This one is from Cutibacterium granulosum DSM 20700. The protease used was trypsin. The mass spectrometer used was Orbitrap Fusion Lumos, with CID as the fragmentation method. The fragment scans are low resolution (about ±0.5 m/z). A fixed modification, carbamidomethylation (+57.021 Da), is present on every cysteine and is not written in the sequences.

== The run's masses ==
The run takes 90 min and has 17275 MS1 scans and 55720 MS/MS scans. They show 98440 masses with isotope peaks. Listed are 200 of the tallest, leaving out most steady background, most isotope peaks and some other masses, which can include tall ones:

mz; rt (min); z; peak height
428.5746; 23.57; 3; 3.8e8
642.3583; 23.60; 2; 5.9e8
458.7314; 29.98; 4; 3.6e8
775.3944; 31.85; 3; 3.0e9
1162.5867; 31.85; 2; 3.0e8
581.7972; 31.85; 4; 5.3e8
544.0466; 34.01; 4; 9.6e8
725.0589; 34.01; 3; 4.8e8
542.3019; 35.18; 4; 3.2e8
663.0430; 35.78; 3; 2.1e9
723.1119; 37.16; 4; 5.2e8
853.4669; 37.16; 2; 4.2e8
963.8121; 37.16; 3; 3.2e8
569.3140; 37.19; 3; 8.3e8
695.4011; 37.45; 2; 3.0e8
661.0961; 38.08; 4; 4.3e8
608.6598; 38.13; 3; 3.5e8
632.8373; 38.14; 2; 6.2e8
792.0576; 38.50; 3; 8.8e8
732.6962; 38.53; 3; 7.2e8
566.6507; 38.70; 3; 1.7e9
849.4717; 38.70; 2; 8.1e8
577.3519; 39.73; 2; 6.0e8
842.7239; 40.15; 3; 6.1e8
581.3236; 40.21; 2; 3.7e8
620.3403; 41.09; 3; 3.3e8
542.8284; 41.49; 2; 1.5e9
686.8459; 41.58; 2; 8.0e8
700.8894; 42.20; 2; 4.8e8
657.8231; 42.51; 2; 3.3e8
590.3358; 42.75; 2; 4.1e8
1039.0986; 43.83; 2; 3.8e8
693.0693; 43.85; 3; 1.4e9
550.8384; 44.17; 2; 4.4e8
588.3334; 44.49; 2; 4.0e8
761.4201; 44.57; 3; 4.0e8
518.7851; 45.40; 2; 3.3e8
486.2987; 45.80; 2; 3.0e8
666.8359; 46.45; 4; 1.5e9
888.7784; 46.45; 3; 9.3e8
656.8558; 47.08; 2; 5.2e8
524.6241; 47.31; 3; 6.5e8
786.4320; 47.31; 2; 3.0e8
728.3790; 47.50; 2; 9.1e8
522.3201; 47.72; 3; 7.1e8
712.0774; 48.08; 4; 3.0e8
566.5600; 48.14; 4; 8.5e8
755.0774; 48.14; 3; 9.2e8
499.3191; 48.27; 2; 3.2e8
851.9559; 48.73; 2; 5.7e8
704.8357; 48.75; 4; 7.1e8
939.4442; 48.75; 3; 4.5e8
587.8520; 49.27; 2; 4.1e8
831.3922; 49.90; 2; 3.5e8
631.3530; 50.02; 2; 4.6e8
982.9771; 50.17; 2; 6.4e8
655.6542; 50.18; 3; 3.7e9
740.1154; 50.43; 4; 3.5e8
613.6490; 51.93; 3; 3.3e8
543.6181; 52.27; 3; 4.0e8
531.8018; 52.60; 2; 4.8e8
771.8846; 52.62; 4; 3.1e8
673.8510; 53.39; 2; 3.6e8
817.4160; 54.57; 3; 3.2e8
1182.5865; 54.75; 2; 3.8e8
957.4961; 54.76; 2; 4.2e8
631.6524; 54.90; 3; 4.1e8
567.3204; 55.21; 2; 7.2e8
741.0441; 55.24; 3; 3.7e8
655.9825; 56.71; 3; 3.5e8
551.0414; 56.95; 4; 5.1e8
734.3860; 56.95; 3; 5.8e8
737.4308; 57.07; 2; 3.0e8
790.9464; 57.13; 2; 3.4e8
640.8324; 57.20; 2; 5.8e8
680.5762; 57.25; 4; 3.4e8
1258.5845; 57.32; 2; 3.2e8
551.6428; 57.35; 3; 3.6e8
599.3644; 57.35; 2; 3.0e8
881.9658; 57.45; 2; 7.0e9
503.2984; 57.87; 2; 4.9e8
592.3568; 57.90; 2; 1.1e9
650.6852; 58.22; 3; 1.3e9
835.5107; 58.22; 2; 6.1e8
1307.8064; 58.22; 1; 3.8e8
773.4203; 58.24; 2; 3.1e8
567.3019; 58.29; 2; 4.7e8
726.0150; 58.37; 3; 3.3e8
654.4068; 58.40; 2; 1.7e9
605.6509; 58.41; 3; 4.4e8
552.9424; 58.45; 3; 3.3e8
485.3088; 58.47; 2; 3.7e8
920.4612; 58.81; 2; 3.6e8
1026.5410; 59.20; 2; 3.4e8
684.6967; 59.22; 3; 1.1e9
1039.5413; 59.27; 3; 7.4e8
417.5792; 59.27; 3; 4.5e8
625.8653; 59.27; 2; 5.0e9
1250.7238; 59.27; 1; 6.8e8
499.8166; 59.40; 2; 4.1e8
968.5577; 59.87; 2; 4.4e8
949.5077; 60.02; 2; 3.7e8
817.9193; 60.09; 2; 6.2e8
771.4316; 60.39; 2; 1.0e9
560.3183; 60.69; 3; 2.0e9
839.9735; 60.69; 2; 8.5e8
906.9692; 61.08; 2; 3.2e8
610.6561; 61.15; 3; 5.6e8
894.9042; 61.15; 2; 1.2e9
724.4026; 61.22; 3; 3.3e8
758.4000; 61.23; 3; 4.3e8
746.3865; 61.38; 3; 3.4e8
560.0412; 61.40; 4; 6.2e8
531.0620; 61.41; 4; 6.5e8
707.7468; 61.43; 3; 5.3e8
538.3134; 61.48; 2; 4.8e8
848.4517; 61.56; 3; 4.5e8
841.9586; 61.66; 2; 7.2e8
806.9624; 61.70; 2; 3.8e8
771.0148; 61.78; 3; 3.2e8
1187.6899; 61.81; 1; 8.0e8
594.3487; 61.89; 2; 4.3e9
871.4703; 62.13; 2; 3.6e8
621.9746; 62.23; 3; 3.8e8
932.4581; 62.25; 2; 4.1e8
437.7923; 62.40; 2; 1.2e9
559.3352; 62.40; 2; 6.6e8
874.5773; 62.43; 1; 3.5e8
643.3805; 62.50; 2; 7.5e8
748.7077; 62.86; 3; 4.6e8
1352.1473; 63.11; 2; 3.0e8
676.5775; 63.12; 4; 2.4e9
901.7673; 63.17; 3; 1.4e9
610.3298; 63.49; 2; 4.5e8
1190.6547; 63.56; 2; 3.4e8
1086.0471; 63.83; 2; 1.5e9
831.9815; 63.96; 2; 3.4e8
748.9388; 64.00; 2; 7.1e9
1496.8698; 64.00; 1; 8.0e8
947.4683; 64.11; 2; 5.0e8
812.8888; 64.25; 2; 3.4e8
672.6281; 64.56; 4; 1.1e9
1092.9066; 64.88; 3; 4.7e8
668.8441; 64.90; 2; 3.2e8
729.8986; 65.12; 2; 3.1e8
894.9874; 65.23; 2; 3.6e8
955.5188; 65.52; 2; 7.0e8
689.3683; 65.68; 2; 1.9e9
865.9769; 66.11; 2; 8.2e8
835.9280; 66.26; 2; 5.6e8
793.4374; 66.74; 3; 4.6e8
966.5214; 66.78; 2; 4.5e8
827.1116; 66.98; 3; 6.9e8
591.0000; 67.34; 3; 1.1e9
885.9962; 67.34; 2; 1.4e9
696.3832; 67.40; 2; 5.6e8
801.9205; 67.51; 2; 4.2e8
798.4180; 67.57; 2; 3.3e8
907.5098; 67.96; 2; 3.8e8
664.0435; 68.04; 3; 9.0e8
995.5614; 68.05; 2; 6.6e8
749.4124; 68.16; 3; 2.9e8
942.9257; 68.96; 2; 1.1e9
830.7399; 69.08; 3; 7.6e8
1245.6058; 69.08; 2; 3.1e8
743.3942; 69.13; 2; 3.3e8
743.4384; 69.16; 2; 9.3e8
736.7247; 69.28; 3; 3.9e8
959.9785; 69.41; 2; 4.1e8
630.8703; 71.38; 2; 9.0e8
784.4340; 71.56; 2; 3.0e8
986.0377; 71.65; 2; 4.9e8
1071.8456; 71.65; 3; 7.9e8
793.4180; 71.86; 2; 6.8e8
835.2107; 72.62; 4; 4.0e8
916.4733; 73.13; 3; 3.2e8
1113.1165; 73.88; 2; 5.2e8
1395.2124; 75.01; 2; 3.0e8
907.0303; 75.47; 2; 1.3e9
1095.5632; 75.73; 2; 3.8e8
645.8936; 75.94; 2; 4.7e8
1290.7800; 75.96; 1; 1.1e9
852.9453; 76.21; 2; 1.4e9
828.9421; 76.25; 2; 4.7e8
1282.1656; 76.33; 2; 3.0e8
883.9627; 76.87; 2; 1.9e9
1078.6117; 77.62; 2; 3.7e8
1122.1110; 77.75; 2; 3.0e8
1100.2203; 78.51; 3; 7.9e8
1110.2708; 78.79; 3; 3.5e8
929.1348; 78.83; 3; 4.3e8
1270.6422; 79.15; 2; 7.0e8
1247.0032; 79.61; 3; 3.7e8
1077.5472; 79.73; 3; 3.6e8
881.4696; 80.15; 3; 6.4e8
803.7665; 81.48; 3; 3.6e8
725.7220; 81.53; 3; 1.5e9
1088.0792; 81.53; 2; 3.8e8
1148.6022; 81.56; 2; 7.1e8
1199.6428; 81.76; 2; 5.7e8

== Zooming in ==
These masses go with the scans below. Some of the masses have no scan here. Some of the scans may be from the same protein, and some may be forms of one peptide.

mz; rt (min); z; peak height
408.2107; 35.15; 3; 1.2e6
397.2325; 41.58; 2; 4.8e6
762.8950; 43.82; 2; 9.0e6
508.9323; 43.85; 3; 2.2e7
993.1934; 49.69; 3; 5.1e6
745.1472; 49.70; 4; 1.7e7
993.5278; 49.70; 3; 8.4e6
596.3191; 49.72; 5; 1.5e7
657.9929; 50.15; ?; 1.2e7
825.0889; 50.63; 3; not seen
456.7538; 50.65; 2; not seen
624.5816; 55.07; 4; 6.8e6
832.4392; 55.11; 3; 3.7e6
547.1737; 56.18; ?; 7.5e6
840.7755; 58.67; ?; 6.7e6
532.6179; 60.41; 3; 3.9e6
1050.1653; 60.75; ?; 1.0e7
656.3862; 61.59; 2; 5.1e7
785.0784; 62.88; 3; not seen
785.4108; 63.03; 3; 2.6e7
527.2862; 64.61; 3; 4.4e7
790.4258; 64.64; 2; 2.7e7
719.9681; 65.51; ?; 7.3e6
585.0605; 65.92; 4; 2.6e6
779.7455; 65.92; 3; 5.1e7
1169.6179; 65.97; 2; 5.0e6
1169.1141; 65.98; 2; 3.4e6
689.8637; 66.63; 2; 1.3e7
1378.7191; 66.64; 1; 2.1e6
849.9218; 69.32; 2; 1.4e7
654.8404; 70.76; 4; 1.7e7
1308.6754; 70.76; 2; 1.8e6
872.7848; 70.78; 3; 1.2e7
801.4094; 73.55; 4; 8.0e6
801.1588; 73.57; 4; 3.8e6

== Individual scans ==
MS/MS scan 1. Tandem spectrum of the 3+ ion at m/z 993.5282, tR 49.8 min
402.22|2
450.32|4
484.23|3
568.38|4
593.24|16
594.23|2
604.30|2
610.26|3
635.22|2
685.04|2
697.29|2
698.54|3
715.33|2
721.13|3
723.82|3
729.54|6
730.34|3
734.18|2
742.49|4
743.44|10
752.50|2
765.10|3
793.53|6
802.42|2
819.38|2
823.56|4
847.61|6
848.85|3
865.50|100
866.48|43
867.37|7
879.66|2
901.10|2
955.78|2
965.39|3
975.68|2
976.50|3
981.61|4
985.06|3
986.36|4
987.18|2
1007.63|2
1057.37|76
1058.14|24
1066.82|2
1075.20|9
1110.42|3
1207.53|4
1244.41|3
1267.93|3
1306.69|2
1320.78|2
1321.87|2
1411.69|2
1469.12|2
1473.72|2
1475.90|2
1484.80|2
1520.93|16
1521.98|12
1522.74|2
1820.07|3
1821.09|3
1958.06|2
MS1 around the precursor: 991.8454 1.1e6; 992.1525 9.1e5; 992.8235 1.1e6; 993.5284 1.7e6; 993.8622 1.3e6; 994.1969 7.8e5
Interpreted peaks: 568.38: y5, 752.50: y7 +AL, 823.56: y8 +A, 1007.63: y10 +IA, 604.30: y12 2+ +AE, 1320.78: y13 +L, 1520.93: y15 +AE, 1820.07: y18 +PSD, 1057.37: y20 2+ +HR, 865.50: b9, 729.54: b14 2+, 765.10: b15 2+ +A, 1958.06: y19-H2O, 866.48: b9 iso1, 1321.87: y13 iso1, 1521.98: y15 iso1, 1821.09: y18 iso1
Leading candidate: ASAPRPAVDHRPSDAELAEIAAALPAQPR via the M+1 peak
Confidence: 90%
Source protein: Phenylalanine--tRNA ligase beta subunit (pheT, A0A9X5LWX0)

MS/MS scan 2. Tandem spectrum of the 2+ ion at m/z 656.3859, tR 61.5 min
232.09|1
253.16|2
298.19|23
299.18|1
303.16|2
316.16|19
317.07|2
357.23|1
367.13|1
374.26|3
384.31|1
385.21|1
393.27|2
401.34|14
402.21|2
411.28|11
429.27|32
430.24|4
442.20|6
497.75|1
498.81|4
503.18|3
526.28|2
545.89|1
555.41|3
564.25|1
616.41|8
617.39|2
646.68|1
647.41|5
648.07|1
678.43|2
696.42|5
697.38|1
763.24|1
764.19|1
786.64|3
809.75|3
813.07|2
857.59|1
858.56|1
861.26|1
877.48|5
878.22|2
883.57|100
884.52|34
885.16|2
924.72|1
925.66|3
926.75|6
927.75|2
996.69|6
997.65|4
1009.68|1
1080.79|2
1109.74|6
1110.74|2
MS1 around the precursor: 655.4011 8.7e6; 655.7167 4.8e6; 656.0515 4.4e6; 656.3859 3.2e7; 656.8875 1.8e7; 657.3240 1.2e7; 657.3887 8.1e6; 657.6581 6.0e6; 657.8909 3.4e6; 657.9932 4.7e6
Interpreted peaks: 374.26: y4, 503.18: y5 +E, 616.41: y6 +I, 786.64: y8 +GL, 883.57: y9 +P, 996.69: y10 +L, 498.81: y10 2+, 316.16: b3 +TTL, 429.27: b4 +L, 696.42: b7 +PGL, 809.75: b8 +I, 1080.79: b11 +EAA, 298.19: b3-H2O, 411.28: b4-H2O, 678.43: b7-H2O, 401.34: a4, 647.41: precursor-H2O 2+, 430.24: b4 iso1, 617.39: y6 iso1, 697.38: b7 iso1, 884.52: y9 iso1, 997.65: y10 iso1
Leading candidate: TTLLPGLIEAAGR
Confidence: 99%
Source protein: Phenylalanine--tRNA ligase beta subunit (pheT, A0A9X5LWX0)

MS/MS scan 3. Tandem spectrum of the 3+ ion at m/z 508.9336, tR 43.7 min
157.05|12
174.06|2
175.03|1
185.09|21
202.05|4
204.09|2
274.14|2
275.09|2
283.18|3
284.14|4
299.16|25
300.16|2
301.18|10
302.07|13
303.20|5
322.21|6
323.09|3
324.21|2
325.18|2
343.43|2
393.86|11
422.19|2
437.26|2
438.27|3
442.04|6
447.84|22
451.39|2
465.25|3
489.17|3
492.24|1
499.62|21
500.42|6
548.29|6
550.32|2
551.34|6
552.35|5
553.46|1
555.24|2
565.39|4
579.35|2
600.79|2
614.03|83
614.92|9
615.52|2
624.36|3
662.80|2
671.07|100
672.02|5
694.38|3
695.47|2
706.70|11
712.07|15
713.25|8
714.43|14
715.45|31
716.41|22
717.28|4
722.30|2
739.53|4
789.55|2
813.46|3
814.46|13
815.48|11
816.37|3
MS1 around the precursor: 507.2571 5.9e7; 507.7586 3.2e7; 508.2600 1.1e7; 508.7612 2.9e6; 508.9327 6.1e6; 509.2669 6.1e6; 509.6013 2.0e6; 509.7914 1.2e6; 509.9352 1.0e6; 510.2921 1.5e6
Interpreted peaks: 548.29: y4, 393.86: y6 2+ +TH, 301.18: y7 3+ +D, 565.39: y9 2+ +LD, 614.03: y10 2+ +P, 671.07: y11 2+ +N, 447.84: y11 3+, 706.70: y12 2+ +A, 185.09: b2 +LA, 299.16: b3 +N, 624.36: b6 +PLD, 739.53: b7 +D, 499.62: y8-H2O 2+, 157.05: a2 or y1-H2O
Leading candidate: LANPLDDTHPYLR
Confidence: 99%
Source protein: Phenylalanine--tRNA ligase beta subunit (pheT, A0A9X5LWX0)

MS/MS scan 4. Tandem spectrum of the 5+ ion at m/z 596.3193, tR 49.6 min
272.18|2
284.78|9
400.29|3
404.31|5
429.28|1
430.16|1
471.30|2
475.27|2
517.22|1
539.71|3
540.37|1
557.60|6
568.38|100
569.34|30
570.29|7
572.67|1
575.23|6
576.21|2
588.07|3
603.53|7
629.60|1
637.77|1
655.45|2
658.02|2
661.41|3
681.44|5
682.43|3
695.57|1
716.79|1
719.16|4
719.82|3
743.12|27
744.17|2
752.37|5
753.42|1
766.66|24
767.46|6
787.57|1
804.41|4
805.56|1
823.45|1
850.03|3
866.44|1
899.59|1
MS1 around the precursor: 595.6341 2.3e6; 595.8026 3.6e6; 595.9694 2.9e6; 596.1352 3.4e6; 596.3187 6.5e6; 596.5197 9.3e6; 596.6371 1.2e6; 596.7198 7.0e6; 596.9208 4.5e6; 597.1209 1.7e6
Interpreted peaks: 400.29: y3 +QPR, 471.30: y4 +A, 568.38: y5 +P, 284.78: y5 2+, 681.44: y6 +L, 743.12: b22 3+, 766.66: b23 3+ +A, 569.34: y5 iso1, 682.43: y6 iso1
Leading candidate: ASAPRPAVDHRPSDAELAEIAAALPAQPR
Confidence: 90%
Source protein: Phenylalanine--tRNA ligase beta subunit (pheT, A0A9X5LWX0)

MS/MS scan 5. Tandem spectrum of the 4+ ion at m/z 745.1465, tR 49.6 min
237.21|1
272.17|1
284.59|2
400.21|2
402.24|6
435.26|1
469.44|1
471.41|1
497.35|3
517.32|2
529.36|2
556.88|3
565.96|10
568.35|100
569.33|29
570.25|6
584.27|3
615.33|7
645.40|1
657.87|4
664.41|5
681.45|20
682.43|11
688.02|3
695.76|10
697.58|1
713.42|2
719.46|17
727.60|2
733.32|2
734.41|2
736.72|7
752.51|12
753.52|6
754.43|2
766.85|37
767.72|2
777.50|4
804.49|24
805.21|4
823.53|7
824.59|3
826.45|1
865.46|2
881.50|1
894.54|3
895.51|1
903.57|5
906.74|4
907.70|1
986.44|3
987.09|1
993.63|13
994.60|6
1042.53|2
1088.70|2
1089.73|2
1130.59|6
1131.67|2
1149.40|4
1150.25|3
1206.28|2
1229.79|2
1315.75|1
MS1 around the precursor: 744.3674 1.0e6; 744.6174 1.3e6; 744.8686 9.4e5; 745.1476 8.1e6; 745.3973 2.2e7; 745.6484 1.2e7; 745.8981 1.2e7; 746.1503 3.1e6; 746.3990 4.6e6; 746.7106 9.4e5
Same neutral mass as scan 4, at another charge and at about the same time. Shared peaks include that scan's b23 3+, y5 and y6.
Interpreted peaks: 568.35: y5, 681.45: y6 +L, 752.51: y7 +A, 823.53: y8 +A, 894.54: y9 +A, 865.46: b9, 695.76: b20 3+, 719.46: b21 3+ +A, 1149.40: b23 2+ +AA, 766.85: b23 3+, 804.49: b24 3+ +L, 664.41: y6-NH3, 734.41: y7-H2O, 569.33: y5 iso1, 682.43: y6 iso1, 753.52: y7 iso1, 824.59: y8 iso1, 895.51: y9 iso1
Leading candidate: ASAPRPAVDHRPSDAELAEIAAALPAQPR
Confidence: 90%
Source protein: Phenylalanine--tRNA ligase beta subunit (pheT, A0A9X5LWX0)

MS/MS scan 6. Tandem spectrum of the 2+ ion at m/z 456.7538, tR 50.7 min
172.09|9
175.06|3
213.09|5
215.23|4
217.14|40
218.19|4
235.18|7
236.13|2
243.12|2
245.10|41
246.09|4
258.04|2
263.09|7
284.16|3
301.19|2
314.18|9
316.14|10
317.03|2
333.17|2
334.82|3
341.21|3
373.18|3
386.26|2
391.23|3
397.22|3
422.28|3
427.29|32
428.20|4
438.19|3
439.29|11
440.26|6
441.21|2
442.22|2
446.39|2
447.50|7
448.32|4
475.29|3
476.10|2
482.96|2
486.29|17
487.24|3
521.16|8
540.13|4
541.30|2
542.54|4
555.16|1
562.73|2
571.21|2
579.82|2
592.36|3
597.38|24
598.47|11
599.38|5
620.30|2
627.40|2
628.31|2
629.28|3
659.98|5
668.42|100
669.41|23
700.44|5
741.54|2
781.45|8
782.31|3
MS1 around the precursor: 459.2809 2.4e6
Interpreted peaks: 213.09: y2 +GH, 314.18: y3 +T, 427.29: y4 +L, 597.38: y6 +GL, 668.42: y7 +A, 781.45: y8 +L, 391.23: y8 2+, 245.10: b2 +ML, 316.14: b3 +A, 373.18: b4 +G, 486.29: b5 +L, 599.38: b6 +L, 700.44: b7 +T, 217.14: a2, 428.20: y4 iso1, 487.24: b5 iso1, 598.47: y6 iso1, 669.41: y7 iso1, 782.31: y8 iso1
Leading candidate: MLAGLLTGH
Confidence: 99%
Source protein: Phenylalanine--tRNA ligase beta subunit (pheT, A0A9X5LWX0)

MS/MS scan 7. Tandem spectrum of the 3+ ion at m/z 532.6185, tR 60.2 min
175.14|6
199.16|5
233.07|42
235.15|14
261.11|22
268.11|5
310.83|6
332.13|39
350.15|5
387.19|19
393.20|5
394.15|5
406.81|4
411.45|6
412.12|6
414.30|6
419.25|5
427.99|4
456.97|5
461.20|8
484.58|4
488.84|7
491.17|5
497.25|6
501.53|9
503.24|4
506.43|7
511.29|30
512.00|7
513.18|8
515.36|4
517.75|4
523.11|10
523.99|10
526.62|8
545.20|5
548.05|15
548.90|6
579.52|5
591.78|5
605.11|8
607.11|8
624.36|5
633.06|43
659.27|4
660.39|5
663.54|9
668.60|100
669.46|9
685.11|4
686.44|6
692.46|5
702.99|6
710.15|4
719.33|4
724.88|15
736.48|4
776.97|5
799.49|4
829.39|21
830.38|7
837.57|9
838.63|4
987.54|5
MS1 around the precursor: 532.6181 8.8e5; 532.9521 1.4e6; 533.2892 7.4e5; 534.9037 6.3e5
Interpreted peaks: 175.14: y1 +R, 387.19: y3 +PD, 686.44: y5 +WL, 548.05: y9 2+, 633.06: y11 2+ +GL, 668.60: y12 2+ +A, 724.88: y13 2+ +L, 261.11: b2 +M(ox)L, 332.13: b3 +A, 233.07: a2
Leading candidate: M(ox)LAGLLTGHWLPDR
Confidence: 99%
Source protein: Phenylalanine--tRNA ligase beta subunit (pheT, A0A9X5LWX0)

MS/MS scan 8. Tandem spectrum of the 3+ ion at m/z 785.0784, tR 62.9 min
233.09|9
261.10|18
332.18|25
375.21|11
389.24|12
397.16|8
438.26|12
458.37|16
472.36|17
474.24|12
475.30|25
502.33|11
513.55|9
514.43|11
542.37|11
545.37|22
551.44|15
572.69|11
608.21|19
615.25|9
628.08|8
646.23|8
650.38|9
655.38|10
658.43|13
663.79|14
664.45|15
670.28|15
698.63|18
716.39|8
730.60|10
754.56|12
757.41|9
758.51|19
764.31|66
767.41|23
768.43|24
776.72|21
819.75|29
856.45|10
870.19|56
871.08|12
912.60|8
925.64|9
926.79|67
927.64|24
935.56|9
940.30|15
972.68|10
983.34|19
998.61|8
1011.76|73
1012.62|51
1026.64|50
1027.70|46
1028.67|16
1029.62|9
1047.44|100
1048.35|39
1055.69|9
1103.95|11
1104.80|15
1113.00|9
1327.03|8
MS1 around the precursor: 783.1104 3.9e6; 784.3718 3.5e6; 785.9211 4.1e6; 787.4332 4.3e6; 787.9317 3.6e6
Relative to scan 7, the neutral mass is about 757.38 Da heavier. Recurring here: scan 7's b2 and b3. Shifted by that mass, divided by the ion's charge: scan 7's y9 2+ to 926.79 (y16 2+ here), y11 2+ to 1011.76 (y18 2+ here).
Interpreted peaks: 475.30: y5, 1047.44: y9, 572.69: y10 2+ +P, 819.75: y14 2+, 870.19: y15 2+ +T, 926.79: y16 2+ +L, 983.34: y17 2+ +L, 1011.76: y18 2+ +G, 698.63: y19 3+ +A, 261.10: b2 +M(ox)L, 332.18: b3 +A, 389.24: b4 +G, 502.33: b5 +L, 615.25: b6 +L, 716.39: b7 +T, 940.30: b16 2+, 233.09: a2, 474.24: a5, 1103.95: y20 2+ or b20 2+, 1048.35: y9 iso1
Leading candidate: M(ox)LAGLLTGHWLPDRWDGTAVK
Confidence: 99%
Source protein: Phenylalanine--tRNA ligase beta subunit (pheT, A0A9X5LWX0)

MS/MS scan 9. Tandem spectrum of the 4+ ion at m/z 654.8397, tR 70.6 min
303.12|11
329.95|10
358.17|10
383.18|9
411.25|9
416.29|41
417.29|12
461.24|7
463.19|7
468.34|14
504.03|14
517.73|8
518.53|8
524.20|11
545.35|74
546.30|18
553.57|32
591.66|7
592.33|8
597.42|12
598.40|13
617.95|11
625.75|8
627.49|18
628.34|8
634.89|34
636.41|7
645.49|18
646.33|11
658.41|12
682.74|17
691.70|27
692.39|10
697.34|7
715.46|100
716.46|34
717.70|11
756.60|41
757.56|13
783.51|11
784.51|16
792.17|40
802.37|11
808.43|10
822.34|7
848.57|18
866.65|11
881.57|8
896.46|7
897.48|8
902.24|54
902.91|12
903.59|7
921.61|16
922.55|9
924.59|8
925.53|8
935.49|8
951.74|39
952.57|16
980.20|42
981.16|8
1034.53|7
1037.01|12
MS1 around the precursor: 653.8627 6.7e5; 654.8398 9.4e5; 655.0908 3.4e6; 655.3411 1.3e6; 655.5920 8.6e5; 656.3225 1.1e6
Interpreted peaks: 303.12: y2 +QR, 416.29: y3 +L, 545.35: y4 +E, 658.41: y5 +L, 329.95: y5 2+, 715.46: y6 +G, 627.49: y11 2+, 756.60: y13 2+ +EE, 792.17: y14 2+ +A, 848.57: y15 2+ +L, 808.43: b7, 921.61: b8 +L, 461.24: b8 2+, 1034.53: b9 +L, 553.57: b10 2+ +A, 617.95: b11 2+ +E, 866.65: b15 2+, 902.24: b16 2+ +A, 951.74: b17 2+ +V, 634.89: b17 3+, 980.20: b18 2+ +G, 1037.01: b19 2+ +L, 697.34: y6-H2O, 383.18: b3-NH3, 903.59: b8-H2O, 691.70: b19 3+ or y12 2+, 417.29: y3 iso1, 546.30: y4 iso1, 716.46: y6 iso1, 922.55: b8 iso1
Leading candidate: VNWTHAVLLAEEACHAVGLELQR
Confidence: 99%
Source protein: Phenylalanine--tRNA ligase beta subunit (pheT, A0A9X5LWX0)

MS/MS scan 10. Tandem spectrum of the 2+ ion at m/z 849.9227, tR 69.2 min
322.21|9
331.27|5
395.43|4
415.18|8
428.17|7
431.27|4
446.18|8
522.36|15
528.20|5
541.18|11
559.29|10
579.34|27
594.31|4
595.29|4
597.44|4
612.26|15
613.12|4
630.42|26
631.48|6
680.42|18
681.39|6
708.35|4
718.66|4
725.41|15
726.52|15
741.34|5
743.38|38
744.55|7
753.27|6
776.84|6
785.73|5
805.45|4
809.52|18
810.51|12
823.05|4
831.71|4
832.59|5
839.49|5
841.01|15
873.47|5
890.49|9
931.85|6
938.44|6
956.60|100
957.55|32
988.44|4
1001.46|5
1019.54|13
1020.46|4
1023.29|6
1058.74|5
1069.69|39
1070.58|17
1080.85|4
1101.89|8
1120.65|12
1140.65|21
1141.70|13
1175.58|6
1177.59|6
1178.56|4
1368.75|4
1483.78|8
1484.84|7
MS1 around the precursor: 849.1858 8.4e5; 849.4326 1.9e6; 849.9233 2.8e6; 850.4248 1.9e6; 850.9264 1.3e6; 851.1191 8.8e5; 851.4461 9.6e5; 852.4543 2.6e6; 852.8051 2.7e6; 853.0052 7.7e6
Interpreted peaks: 322.21: y2 +FR, 522.36: y4 +TV, 579.34: y5 +G, 680.42: y6 +T, 809.52: y7 +E, 956.60: y8 +F, 1069.69: y9 +I, 1140.65: y10 +A, 1368.75: y12 +DL, 1483.78: y13 +D, 331.27: b3 +SQD, 446.18: b4 +D, 559.29: b5 +L, 630.42: b6 +A, 743.38: b7 +I, 890.49: b8 +F, 1019.54: b9 +E, 1120.65: b10 +T, 1177.59: b11 +G, 938.44: y8-H2O, 428.17: b4-H2O, 541.18: b5-H2O, 612.26: b6-H2O, 725.41: b7-H2O, 726.52: b7-NH3, 873.47: b8-NH3, 1001.46: b9-H2O, 841.01: precursor-H2O 2+, 613.12: b6-H2O iso1, 631.48: b6 iso1, 681.39: y6 iso1, 744.55: b7 iso1, 810.51: y7 iso1, 957.55: y8 iso1, 1020.46: b9 iso1, 1070.58: y9 iso1, 1141.70: y10 iso1, 1178.56: b11 iso1, 1484.84: y13 iso1
Leading candidate: SQDDLAIFETGTVFR
Confidence: 99%
Source protein: Phenylalanine--tRNA ligase beta subunit (pheT, A0A9X5LWX0)

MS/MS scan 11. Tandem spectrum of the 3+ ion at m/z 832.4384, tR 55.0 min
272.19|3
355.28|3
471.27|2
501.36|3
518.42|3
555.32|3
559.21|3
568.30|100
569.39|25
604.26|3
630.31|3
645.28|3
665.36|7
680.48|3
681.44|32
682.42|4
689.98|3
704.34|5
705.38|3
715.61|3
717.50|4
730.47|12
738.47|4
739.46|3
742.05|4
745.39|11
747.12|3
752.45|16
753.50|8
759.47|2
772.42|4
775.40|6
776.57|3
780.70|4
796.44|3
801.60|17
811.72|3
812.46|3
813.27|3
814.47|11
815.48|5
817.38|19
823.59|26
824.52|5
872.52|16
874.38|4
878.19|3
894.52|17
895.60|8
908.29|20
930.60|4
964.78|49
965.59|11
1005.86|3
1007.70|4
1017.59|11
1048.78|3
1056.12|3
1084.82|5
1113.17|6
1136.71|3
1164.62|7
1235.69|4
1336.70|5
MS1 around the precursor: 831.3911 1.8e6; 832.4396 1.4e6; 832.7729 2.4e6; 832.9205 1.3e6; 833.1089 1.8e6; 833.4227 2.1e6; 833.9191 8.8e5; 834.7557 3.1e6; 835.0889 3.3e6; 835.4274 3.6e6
Relative to scan 5, the neutral mass is about 482.26 Da lighter. The peaks in common include scan 5's y5, y6, y7, y8 and y9. Shifted by that mass, divided by the ion's charge: that scan's b23 2+ to 908.29 (b18 2+ here).
Interpreted peaks: 272.19: y2 +PR, 471.27: y4 +AQ, 568.30: y5 +P, 681.44: y6 +L, 752.45: y7 +A, 823.59: y8 +A, 894.52: y9 +A, 1007.70: y10 +I, 1136.71: y11 +E, 604.26: y12 2+ +A, 680.48: b13 2+, 801.60: b15 2+ +EI, 872.52: b17 2+ +AA, 908.29: b18 2+ +A, 964.78: b19 2+ +L, 569.39: y5 iso1, 682.42: y6 iso1, 753.50: y7 iso1, 824.52: y8 iso1, 895.60: y9 iso1
Leading candidate: PAVDHRPSDAELAEIAAALPAQPR
Confidence: 90%
Source protein: Phenylalanine--tRNA ligase beta subunit (pheT, A0A9X5LWX0)

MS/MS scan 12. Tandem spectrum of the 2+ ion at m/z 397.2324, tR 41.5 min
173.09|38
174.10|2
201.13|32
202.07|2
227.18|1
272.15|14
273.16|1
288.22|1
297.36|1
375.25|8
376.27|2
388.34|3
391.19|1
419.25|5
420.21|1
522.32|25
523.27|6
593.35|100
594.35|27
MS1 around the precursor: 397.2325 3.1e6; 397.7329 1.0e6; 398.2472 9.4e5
Interpreted peaks: 288.22: y2 +LR, 375.25: y3 +S, 522.32: y4 +F, 593.35: y5 +A, 201.13: b2 +SL, 272.15: b3 +A, 419.25: b4 +F, 173.09: a2, 388.34: precursor-H2O 2+, 376.27: y3 iso1, 420.21: b4 iso1, 523.27: y4 iso1, 594.35: y5 iso1
Leading candidate: SLAFSLR
Confidence: 99%
Source protein: Phenylalanine--tRNA ligase beta subunit (pheT, A0A9X5LWX0)

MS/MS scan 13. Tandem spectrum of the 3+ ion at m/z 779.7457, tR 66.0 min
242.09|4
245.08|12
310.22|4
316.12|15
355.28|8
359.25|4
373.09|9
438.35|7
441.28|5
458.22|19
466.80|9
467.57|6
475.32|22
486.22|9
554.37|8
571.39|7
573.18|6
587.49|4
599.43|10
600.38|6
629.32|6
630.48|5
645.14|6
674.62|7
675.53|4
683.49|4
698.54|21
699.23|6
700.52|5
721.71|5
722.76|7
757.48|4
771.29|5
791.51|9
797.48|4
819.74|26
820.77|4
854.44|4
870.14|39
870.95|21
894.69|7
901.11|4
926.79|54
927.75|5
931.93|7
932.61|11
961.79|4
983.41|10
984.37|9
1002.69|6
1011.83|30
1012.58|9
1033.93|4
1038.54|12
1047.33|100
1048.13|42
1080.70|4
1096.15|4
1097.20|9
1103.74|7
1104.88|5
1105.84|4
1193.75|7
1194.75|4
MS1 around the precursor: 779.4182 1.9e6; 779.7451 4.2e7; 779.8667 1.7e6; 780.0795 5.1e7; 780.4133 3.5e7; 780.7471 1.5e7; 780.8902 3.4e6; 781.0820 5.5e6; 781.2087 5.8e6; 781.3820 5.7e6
Compared with scan 8, this peptide measures about 16.00 Da lighter. The peaks in common include that scan's y5, y14 2+, y15 2+, y16 2+, y17 2+, y18 2+ and y19 3+. Moved by the same mass: that scan's b2 to 245.08, b3 to 316.12, b4 to 373.09, b5 to 486.22, b6 to 599.43.
Interpreted peaks: 475.32: y5, 466.80: y8 2+ +RWD, 629.32: y11 2+ +LPD, 819.74: y14 2+ +GHW, 870.14: y15 2+ +T, 926.79: y16 2+ +L, 983.41: y17 2+ +L, 1011.83: y18 2+ +G, 698.54: y19 3+ +A, 1103.74: y20 2+ +L, 245.08: b2 +ML, 316.12: b3 +A, 373.09: b4 +G, 486.22: b5 +L, 599.43: b6 +L, 700.52: b7 +T, 757.48: b8 +G, 1080.70: b10 +HW, 1193.75: b11 +L, 931.93: b16 2+, 1096.15: b20 2+, 458.22: y5-NH3 or a5, 1047.33: y9 or y19 2+, 1194.75: b11 iso1
Leading candidate: MLAGLLTGHWLPDRWDGTAVK
Confidence: 99%
Source protein: Phenylalanine--tRNA ligase beta subunit (pheT, A0A9X5LWX0)

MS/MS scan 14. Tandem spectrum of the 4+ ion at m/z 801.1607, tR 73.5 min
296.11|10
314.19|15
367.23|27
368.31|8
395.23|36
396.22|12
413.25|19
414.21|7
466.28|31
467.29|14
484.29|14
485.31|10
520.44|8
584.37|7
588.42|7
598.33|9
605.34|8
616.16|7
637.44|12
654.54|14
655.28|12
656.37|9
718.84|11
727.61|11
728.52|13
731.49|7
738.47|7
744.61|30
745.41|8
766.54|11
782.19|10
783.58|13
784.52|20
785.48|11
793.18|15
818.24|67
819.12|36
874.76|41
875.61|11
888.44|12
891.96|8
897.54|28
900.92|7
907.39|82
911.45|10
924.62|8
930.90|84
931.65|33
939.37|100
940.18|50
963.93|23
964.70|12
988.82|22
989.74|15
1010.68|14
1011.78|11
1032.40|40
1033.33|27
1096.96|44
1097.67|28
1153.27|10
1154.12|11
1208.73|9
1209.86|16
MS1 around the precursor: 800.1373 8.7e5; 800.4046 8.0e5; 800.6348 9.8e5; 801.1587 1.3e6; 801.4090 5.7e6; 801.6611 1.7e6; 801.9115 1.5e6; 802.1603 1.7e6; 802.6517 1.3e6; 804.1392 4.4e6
Interpreted peaks: 520.44: y9 2+, 744.61: y13 2+, 818.24: y14 2+ +F, 874.76: y15 2+ +L, 939.37: y16 2+ +E, 988.82: y17 2+ +V, 1032.40: y18 2+ +S, 1096.96: y19 2+ +E, 731.49: y19 3+, 1153.27: y20 2+ +L, 1209.86: y21 2+ +L, 930.90: y26 3+, 314.19: b3 +EAL, 413.25: b4 +V, 484.29: b5 +A, 598.33: b7 +GG, 655.28: b8 +G, 897.54: b10 +EL, 1010.68: b11 +L, 296.11: b3-H2O, 395.23: b4-H2O, 466.28: b5-H2O, 1208.73: b13-H2O, 637.44: b8-H2O or y11 2+, 784.52: b9 or b16 2+, 396.22: b4-H2O iso1, 414.21: b4 iso1, 1011.78: b11 iso1
Leading candidate: EALVAGGGELLESVELFDVYAGEQVGEHRK
Confidence: 99%
Source protein: Phenylalanine--tRNA ligase beta subunit (pheT, A0A9X5LWX0)

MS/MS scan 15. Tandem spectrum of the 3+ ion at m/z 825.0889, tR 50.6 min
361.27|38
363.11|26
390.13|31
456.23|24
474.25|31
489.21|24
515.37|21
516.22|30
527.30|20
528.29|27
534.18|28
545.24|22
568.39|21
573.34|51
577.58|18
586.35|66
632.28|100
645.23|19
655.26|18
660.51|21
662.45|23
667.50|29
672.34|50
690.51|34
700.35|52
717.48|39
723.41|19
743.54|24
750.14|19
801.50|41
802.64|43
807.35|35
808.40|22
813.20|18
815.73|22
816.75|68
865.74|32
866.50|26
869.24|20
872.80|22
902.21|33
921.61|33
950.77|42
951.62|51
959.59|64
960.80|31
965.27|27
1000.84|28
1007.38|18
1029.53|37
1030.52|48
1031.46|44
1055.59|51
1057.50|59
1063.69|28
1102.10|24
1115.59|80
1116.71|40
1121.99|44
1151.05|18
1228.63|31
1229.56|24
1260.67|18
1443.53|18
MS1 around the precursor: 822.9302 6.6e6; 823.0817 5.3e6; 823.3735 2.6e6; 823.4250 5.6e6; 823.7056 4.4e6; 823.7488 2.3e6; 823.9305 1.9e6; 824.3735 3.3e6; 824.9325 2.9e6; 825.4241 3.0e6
Interpreted peaks: 632.28: y5, 516.22: y14 3+, 865.74: y16 2+ +GQ, 1000.84: y19 2+ +VVA, 1057.50: y20 2+ +L, 1121.99: y21 2+ +E, 361.27: b3 +CAE, 474.25: b4 +L, 573.34: b5 +V, 672.34: b6 +V, 743.54: b7 +A, 921.61: b18 2+, 456.23: b4-H2O, 545.24: a5, 667.50: y12 2+ or y19 3+
Leading candidate: CAELVVAGQVIGHAGELHPTVCR
Confidence: 90%
Source protein: Phenylalanine--tRNA ligase beta subunit (pheT, A0A9X5LWX0)

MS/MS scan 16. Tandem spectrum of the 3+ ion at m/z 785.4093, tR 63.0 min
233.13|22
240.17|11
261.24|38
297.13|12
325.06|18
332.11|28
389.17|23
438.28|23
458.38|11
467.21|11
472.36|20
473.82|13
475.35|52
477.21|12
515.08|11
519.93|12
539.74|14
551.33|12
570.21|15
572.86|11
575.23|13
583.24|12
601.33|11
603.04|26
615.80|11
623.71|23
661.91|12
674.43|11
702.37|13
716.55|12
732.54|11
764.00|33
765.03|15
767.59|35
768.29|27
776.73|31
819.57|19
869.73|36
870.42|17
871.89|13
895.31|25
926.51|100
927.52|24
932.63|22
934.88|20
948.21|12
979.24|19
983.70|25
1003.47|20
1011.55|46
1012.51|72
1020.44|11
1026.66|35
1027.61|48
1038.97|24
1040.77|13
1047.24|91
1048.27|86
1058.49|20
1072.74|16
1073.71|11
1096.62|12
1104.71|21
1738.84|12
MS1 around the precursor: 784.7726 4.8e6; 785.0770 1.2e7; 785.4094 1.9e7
Interpreted peaks: 475.35: y5, 776.73: y7 +WD, 932.63: y8 +R, 572.86: y10 2+ +PD, 819.57: y14 2+, 1738.84: y15 +T, 869.73: y15 2+, 926.51: y16 2+ +L, 1011.55: y18 2+ +GL, 1047.24: y19 2+ +A, 261.24: b2 +M(ox)L, 332.11: b3 +A, 389.17: b4 +G, 716.55: b7 +LLT, 1096.62: b10 +GHW, 458.38: y5-NH3, 539.74: b10-H2O 2+, 702.37: b13-H2O 2+, 233.13: a2
Leading candidate: M(ox)LAGLLTGHWLPDRWDGTAVK via the M+1 peak
Confidence: 99%
Source protein: Phenylalanine--tRNA ligase beta subunit (pheT, A0A9X5LWX0)

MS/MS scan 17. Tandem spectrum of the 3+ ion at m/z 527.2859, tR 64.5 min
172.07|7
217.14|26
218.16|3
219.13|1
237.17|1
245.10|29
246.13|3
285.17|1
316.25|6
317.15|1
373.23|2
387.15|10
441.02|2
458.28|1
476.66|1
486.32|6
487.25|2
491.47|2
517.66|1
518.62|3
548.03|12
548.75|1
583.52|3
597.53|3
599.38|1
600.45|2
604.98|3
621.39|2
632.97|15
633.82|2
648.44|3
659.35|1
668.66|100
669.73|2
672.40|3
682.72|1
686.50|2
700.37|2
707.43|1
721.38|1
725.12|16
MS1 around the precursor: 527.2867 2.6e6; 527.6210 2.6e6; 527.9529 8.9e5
Compared with scan 7, the neutral mass is about 16.00 Da lighter. The peaks in common include scan 7's y3, y9 2+, y11 2+, y12 2+ and y13 2+. Shifted by that mass: scan 7's b2 to 245.10, b3 to 316.25.
Interpreted peaks: 387.15: y3 +PDR, 548.03: y9 2+, 632.97: y11 2+ +GL, 668.66: y12 2+ +A, 725.12: y13 2+ +L, 245.10: b2 +ML, 316.25: b3 +A, 486.32: b5 +GL, 597.53: b11 2+, 217.14: a2, 487.25: b5 iso1
Leading candidate: MLAGLLTGHWLPDR
Confidence: 99%
Source protein: Phenylalanine--tRNA ligase beta subunit (pheT, A0A9X5LWX0)

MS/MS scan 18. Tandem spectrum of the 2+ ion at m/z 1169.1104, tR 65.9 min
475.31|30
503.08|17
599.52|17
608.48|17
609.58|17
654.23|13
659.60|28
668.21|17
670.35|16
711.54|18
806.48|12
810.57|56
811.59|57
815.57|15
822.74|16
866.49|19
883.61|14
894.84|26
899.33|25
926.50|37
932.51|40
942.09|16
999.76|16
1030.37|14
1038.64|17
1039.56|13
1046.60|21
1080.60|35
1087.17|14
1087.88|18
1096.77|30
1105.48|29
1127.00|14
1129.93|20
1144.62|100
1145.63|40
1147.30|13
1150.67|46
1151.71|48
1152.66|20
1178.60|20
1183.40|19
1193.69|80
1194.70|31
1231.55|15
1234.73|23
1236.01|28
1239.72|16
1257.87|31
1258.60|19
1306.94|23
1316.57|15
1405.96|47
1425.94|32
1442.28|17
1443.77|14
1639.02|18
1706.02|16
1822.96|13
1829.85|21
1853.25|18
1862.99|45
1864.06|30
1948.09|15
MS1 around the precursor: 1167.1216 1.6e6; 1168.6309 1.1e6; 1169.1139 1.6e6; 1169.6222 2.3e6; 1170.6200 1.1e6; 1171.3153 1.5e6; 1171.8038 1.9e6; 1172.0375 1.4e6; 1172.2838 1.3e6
Same neutral mass as scan 13, in a different charge state and at about the same time. Recurring here: scan 13's b6, b10, b11, y5 and y16 2+.
Interpreted peaks: 475.31: y5, 932.51: y8 +RWD, 1144.62: y10 +PD, 1257.87: y11 +L, 1443.77: y12 +W, 926.50: y16 2+, 599.52: b6, 1080.60: b10, 1193.69: b11 +L, 1405.96: b13 +PD, 1862.99: b16 +RWD, 1046.60: b19 2+ +GTA, 1239.72: y11-H2O, 810.57: y14-H2O 2+, 1948.09: y17-NH3, 866.49: a9, 1145.63: y10 iso1, 1194.70: b11 iso1, 1864.06: b16 iso1
Leading candidate: MLAGLLTGHWLPDRWDGTAVK
Confidence: 90%
Source protein: Phenylalanine--tRNA ligase beta subunit (pheT, A0A9X5LWX0)

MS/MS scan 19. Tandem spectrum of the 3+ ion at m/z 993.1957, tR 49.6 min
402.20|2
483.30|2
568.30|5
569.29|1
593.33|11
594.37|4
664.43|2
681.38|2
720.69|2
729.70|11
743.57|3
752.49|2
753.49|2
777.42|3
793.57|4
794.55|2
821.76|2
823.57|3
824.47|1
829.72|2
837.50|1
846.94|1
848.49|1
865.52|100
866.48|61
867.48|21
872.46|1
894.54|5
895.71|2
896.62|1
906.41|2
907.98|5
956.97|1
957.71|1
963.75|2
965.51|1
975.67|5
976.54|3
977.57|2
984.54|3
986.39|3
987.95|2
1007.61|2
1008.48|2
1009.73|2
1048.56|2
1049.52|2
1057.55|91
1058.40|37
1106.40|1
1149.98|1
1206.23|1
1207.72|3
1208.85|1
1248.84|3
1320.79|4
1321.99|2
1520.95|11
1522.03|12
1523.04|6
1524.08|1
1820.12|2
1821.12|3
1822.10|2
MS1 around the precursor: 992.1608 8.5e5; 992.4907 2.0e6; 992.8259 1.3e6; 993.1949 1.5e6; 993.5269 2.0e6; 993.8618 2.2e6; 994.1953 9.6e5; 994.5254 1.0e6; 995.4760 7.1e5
Same neutral mass as scan 5, in a different charge state and at about the same time. The peaks in common include that scan's b9, y5, y6, y7, y8 and y9.
Interpreted peaks: 568.30: y5, 681.38: y6 +L, 752.49: y7 +A, 823.57: y8 +A, 894.54: y9 +A, 1007.61: y10 +I, 1207.72: y12 +AE, 1320.79: y13 +L, 1520.95: y15 +AE, 1820.12: y18 +PSD, 1057.55: y20 2+ +HR, 743.57: y21 3+ +D, 483.30: b5, 865.52: b9, 729.70: b14 2+, 984.54: b10-H2O, 569.29: y5 iso1, 824.47: y8 iso1, 866.48: b9 iso1, 895.71: y9 iso1, 1208.85: y12 iso1, 1522.03: y15 iso1, 1821.12: y18 iso1
Leading candidate: ASAPRPAVDHRPSDAELAEIAAALPAQPR
Confidence: 90%
Source protein: Phenylalanine--tRNA ligase beta subunit (pheT, A0A9X5LWX0)

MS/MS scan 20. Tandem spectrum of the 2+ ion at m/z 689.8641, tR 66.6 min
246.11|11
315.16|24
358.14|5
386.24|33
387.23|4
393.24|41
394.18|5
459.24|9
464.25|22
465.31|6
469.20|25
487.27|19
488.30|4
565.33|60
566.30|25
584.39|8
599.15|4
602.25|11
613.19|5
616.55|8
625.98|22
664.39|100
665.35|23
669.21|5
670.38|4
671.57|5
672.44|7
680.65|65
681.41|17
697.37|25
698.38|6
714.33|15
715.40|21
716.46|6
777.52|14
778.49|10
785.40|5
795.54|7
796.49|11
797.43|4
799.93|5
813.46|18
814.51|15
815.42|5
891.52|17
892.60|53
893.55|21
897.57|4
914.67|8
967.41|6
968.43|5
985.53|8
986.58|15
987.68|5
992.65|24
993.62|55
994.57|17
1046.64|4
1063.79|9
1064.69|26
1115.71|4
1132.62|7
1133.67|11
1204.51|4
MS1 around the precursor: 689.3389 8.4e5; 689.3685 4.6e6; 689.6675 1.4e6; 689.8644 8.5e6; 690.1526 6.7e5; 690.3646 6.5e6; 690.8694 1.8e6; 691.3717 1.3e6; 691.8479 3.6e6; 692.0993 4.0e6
Interpreted peaks: 246.11: y2 +AR, 393.24: y3 +F, 464.25: y4 +A, 565.33: y5 +T, 664.39: y6 +V, 777.52: y7 +I, 891.52: y8 +N, 992.65: y9 +T, 315.16: b3 +AGW, 386.24: b4 +A, 487.27: b5 +T, 714.33: b7 +NI, 813.46: b8 +V, 985.53: b10 +TA, 1132.62: b11 +F, 1046.64: y10-NH3, 469.20: b5-H2O, 697.37: b7-NH3, 795.54: b8-H2O, 796.49: b8-NH3, 897.57: b9-NH3, 1115.71: b11-NH3, 358.14: a4, 459.24: a5, 785.40: a8, 680.65: precursor-H2O 2+, 387.23: b4 iso1, 394.18: y3 iso1, 465.31: y4 iso1, 488.30: b5 iso1, 566.30: y5 iso1, 665.35: y6 iso1, 698.38: b7-NH3 iso1, 797.43: b8-NH3 iso1
Leading candidate: AGWATNIVTAFAR via the M+1 peak
Confidence: 90%
Source protein: Methylmalonyl-CoA carboxyltransferase (H641_04588, U1EZ43)

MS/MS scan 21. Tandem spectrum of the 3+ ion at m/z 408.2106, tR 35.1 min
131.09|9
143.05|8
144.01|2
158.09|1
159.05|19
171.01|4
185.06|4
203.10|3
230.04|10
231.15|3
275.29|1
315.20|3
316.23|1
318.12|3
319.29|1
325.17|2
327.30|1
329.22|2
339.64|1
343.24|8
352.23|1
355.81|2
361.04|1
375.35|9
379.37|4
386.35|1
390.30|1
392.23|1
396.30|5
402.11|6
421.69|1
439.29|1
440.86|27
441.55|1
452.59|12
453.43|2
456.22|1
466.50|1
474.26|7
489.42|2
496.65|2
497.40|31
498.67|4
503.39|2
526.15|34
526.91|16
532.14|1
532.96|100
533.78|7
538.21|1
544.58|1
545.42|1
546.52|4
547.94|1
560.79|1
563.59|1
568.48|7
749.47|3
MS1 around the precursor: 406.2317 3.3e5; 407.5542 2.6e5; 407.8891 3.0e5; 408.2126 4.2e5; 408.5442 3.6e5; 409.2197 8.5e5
Interpreted peaks: 749.47: y6, 375.35: y6 2+, 440.86: y7 2+ +M, 497.40: y8 2+ +L, 532.96: y9 2+ +A, 568.48: y10 2+ +A, 230.04: b3 +SAA, 343.24: b4 +L, 474.26: b5 +M, 131.09: a2, 315.20: a4
Leading candidate: SAALMPWHPGR
Confidence: 99%
Source protein: Phenylalanine--tRNA ligase beta subunit (pheT, A0A9X5LWX0)

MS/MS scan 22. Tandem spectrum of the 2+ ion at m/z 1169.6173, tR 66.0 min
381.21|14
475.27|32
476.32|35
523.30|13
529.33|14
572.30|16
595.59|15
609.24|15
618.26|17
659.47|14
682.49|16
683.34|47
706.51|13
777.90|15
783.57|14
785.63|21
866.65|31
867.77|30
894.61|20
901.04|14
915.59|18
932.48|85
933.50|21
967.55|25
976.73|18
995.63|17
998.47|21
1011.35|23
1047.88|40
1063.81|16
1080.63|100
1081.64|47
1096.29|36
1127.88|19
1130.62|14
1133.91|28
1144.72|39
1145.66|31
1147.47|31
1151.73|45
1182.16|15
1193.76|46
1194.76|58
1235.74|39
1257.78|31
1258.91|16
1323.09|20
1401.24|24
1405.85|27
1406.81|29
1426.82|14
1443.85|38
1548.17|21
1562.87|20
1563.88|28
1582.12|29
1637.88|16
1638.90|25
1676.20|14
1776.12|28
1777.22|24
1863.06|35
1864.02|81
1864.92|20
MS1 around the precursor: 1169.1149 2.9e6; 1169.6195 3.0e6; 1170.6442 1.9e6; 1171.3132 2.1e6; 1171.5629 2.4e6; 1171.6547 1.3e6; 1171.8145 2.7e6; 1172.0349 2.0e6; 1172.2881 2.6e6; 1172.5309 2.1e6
Interpreted peaks: 475.27: y5, 932.48: y8 +RWD, 1144.72: y10 +PD, 1257.78: y11 +L, 1443.85: y12 +W, 1637.88: y14 +GH, 894.61: b9, 1080.63: b10 +W, 1193.76: b11 +L, 1405.85: b13 +PD, 1863.06: b16 +RWD, 1096.29: b20 2+, 915.59: y8-NH3, 1426.82: y12-NH3, 1562.87: y13-H2O, 1563.88: y13-NH3, 682.49: b7-H2O, 933.50: y8 iso1, 1081.64: b10 iso1, 1145.66: y10 iso1, 1258.91: y11 iso1, 1406.81: b13 iso1
Leading candidate: MLAGLLTGHWLPDRWDGTAVK via the M+1 peak
Confidence: 90%
Source protein: Phenylalanine--tRNA ligase beta subunit (pheT, A0A9X5LWX0)

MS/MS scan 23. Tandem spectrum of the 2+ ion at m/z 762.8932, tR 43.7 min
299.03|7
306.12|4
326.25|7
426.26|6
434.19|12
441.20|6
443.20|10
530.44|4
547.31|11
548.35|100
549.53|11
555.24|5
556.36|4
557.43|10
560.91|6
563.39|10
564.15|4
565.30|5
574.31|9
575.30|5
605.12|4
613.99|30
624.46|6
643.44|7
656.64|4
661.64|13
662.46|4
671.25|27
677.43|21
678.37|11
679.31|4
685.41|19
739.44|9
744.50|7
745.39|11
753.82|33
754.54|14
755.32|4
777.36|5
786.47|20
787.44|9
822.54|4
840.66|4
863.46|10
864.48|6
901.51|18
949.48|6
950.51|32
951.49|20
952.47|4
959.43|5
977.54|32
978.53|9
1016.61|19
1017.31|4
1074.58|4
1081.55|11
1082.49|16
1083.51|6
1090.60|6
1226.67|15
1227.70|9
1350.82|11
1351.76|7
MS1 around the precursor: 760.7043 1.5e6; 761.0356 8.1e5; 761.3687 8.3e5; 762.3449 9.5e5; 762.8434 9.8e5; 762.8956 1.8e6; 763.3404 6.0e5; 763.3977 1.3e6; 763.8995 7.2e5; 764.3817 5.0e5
Same neutral mass as scan 3, in a different charge state and at about the same time. Recurring here: scan 3's b6, b7, y4, y9 2+ and y10 2+.
Interpreted peaks: 548.35: y4, 685.41: y5 +H, 786.47: y6 +T, 901.51: y7 +D, 1016.61: y8 +D, 565.30: y9 2+ +L, 1226.67: y10 +P, 613.99: y10 2+, 624.46: b6, 739.44: b7 +D, 977.54: b9 +TH, 1074.58: b10 +P, 1350.82: b12 +YL, 530.44: y4-H2O, 822.54: b8-H2O, 959.43: b9-H2O, 949.48: a9, 753.82: precursor-H2O 2+, 549.53: y4 iso1, 787.44: y6 iso1, 978.53: b9 iso1, 1227.70: y10 iso1, 1351.76: b12 iso1
Leading candidate: LANPLDDTHPYLR
Confidence: 99%
Source protein: Phenylalanine--tRNA ligase beta subunit (pheT, A0A9X5LWX0)

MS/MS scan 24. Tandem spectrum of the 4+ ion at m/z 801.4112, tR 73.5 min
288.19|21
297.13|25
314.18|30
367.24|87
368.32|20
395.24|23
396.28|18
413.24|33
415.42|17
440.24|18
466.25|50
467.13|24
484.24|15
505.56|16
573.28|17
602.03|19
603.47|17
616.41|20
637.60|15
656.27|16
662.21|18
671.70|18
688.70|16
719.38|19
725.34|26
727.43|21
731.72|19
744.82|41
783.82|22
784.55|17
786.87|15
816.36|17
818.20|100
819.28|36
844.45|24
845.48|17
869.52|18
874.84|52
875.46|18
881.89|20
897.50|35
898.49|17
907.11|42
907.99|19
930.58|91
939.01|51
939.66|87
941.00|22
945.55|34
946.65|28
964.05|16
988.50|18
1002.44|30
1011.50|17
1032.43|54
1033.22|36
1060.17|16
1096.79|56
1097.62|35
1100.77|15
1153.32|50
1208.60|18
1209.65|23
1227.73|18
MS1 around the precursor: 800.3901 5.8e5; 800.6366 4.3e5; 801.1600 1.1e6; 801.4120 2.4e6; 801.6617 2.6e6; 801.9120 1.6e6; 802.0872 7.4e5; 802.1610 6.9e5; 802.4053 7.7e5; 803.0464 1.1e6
Interpreted peaks: 440.24: y3 +HRK, 725.34: y6 +VGE, 818.20: y14 2+, 874.84: y15 2+ +L, 939.01: y16 2+ +E, 988.50: y17 2+ +V, 1032.43: y18 2+ +S, 688.70: y18 3+, 1096.79: y19 2+ +E, 1153.32: y20 2+ +L, 1209.65: y21 2+ +L, 314.18: b3 +EAL, 413.24: b4 +V, 484.24: b5 +A, 897.50: b10, 395.24: b4-H2O, 466.25: b5-H2O, 1208.60: b13-H2O, 784.55: b16 2+ or b9, 898.49: b10 iso1
Leading candidate: EALVAGGGELLESVELFDVYAGEQVGEHRK via the M+1 peak
Confidence: 98%
Source protein: Phenylalanine--tRNA ligase beta subunit (pheT, A0A9X5LWX0)

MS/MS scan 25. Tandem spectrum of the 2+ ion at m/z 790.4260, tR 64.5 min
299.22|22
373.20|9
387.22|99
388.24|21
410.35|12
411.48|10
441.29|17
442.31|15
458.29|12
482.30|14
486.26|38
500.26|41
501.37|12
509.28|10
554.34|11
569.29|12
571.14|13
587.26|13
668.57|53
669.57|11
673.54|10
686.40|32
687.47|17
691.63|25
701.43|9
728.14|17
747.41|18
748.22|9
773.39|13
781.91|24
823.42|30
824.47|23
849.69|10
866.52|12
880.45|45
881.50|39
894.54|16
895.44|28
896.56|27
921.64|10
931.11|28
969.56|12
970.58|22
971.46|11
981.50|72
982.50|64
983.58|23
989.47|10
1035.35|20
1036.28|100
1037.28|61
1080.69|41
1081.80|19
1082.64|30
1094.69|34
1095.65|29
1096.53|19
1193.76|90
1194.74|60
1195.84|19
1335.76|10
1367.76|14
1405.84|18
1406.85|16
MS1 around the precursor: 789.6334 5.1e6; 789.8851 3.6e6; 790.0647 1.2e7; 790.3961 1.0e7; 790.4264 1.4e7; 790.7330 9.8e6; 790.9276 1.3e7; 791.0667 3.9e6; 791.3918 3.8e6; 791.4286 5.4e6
Same neutral mass as scan 17, at another charge and at about the same time. Recurring here: scan 17's b5, y3 and y12 2+.
Interpreted peaks: 387.22: y3 +PDR, 500.26: y4 +L, 686.40: y5 +W, 823.42: y6 +H, 880.45: y7 +G, 981.50: y8 +T, 1094.69: y9 +L, 1335.76: y12 +AGL, 668.57: y12 2+, 373.20: b4, 486.26: b5 +L, 894.54: b9, 1080.69: b10 +W, 1193.76: b11 +L, 1405.84: b13 +PD, 458.29: a5, 866.52: a9, 482.30: y4-H2O or y8-H2O 2+, 388.24: y3 iso1, 501.37: y4 iso1, 687.47: y5 iso1, 1081.80: b10 iso1, 1095.65: y9 iso1, 1194.74: b11 iso1, 1406.85: b13 iso1
Leading candidate: MLAGLLTGHWLPDR
Confidence: 99%
Source protein: Phenylalanine--tRNA ligase beta subunit (pheT, A0A9X5LWX0)

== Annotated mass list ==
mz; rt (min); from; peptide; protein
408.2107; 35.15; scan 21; SAALMPWHPGR; pheT
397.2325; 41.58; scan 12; SLAFSLR; pheT
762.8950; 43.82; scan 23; LANPLDDTHPYLR; pheT
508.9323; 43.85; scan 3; LANPLDDTHPYLR; pheT
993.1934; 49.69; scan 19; ASAPRPAVDHRPSDAELAEIAAALPAQPR; pheT
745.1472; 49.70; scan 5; ASAPRPAVDHRPSDAELAEIAAALPAQPR; pheT
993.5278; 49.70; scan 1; ASAPRPAVDHRPSDAELAEIAAALPAQPR via the M+1 peak; pheT
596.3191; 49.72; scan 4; ASAPRPAVDHRPSDAELAEIAAALPAQPR; pheT
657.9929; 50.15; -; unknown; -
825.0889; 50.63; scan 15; CAELVVAGQVIGHAGELHPTVCR; pheT
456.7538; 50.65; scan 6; MLAGLLTGH; pheT
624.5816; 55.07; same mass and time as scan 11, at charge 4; PAVDHRPSDAELAEIAAALPAQPR; pheT
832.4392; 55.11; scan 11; PAVDHRPSDAELAEIAAALPAQPR; pheT
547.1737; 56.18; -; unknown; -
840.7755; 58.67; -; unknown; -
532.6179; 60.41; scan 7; M(ox)LAGLLTGHWLPDR; pheT
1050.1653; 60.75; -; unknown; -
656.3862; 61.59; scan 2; TTLLPGLIEAAGR; pheT
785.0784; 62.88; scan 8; M(ox)LAGLLTGHWLPDRWDGTAVK; pheT
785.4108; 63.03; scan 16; M(ox)LAGLLTGHWLPDRWDGTAVK via the M+1 peak; pheT
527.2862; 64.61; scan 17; MLAGLLTGHWLPDR; pheT
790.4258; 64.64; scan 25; MLAGLLTGHWLPDR; pheT
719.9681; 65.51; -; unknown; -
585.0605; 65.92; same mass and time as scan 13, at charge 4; MLAGLLTGHWLPDRWDGTAVK; pheT
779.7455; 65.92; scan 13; MLAGLLTGHWLPDRWDGTAVK; pheT
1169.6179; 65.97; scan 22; MLAGLLTGHWLPDRWDGTAVK via the M+1 peak; pheT
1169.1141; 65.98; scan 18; MLAGLLTGHWLPDRWDGTAVK; pheT
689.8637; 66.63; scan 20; AGWATNIVTAFAR via the M+1 peak; Methylmalonyl-CoA carboxyltransferase (U1EZ43)
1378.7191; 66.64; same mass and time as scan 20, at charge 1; AGWATNIVTAFAR via the M+1 peak; Methylmalonyl-CoA carboxyltransferase (U1EZ43)
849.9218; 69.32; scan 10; SQDDLAIFETGTVFR; pheT
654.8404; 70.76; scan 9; VNWTHAVLLAEEACHAVGLELQR; pheT
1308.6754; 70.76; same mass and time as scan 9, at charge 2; VNWTHAVLLAEEACHAVGLELQR; pheT
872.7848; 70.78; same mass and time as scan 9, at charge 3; VNWTHAVLLAEEACHAVGLELQR; pheT
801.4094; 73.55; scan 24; EALVAGGGELLESVELFDVYAGEQVGEHRK via the M+1 peak; pheT
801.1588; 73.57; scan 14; EALVAGGGELLESVELFDVYAGEQVGEHRK; pheT

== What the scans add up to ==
- Scans 1, 2, 3, 4, 5, 6, 7, 8, 9, 10, 11, 12, 13, 14, 15, 16, 17, 18, 19, 21, 22, 23, 24 and 25: 13 peptides of Phenylalanine--tRNA ligase beta subunit (pheT, A0A9X5LWX0). These scans cover residues 567-592, 597-611, 616-688, 690-723 and 779-815 of its 850 residues.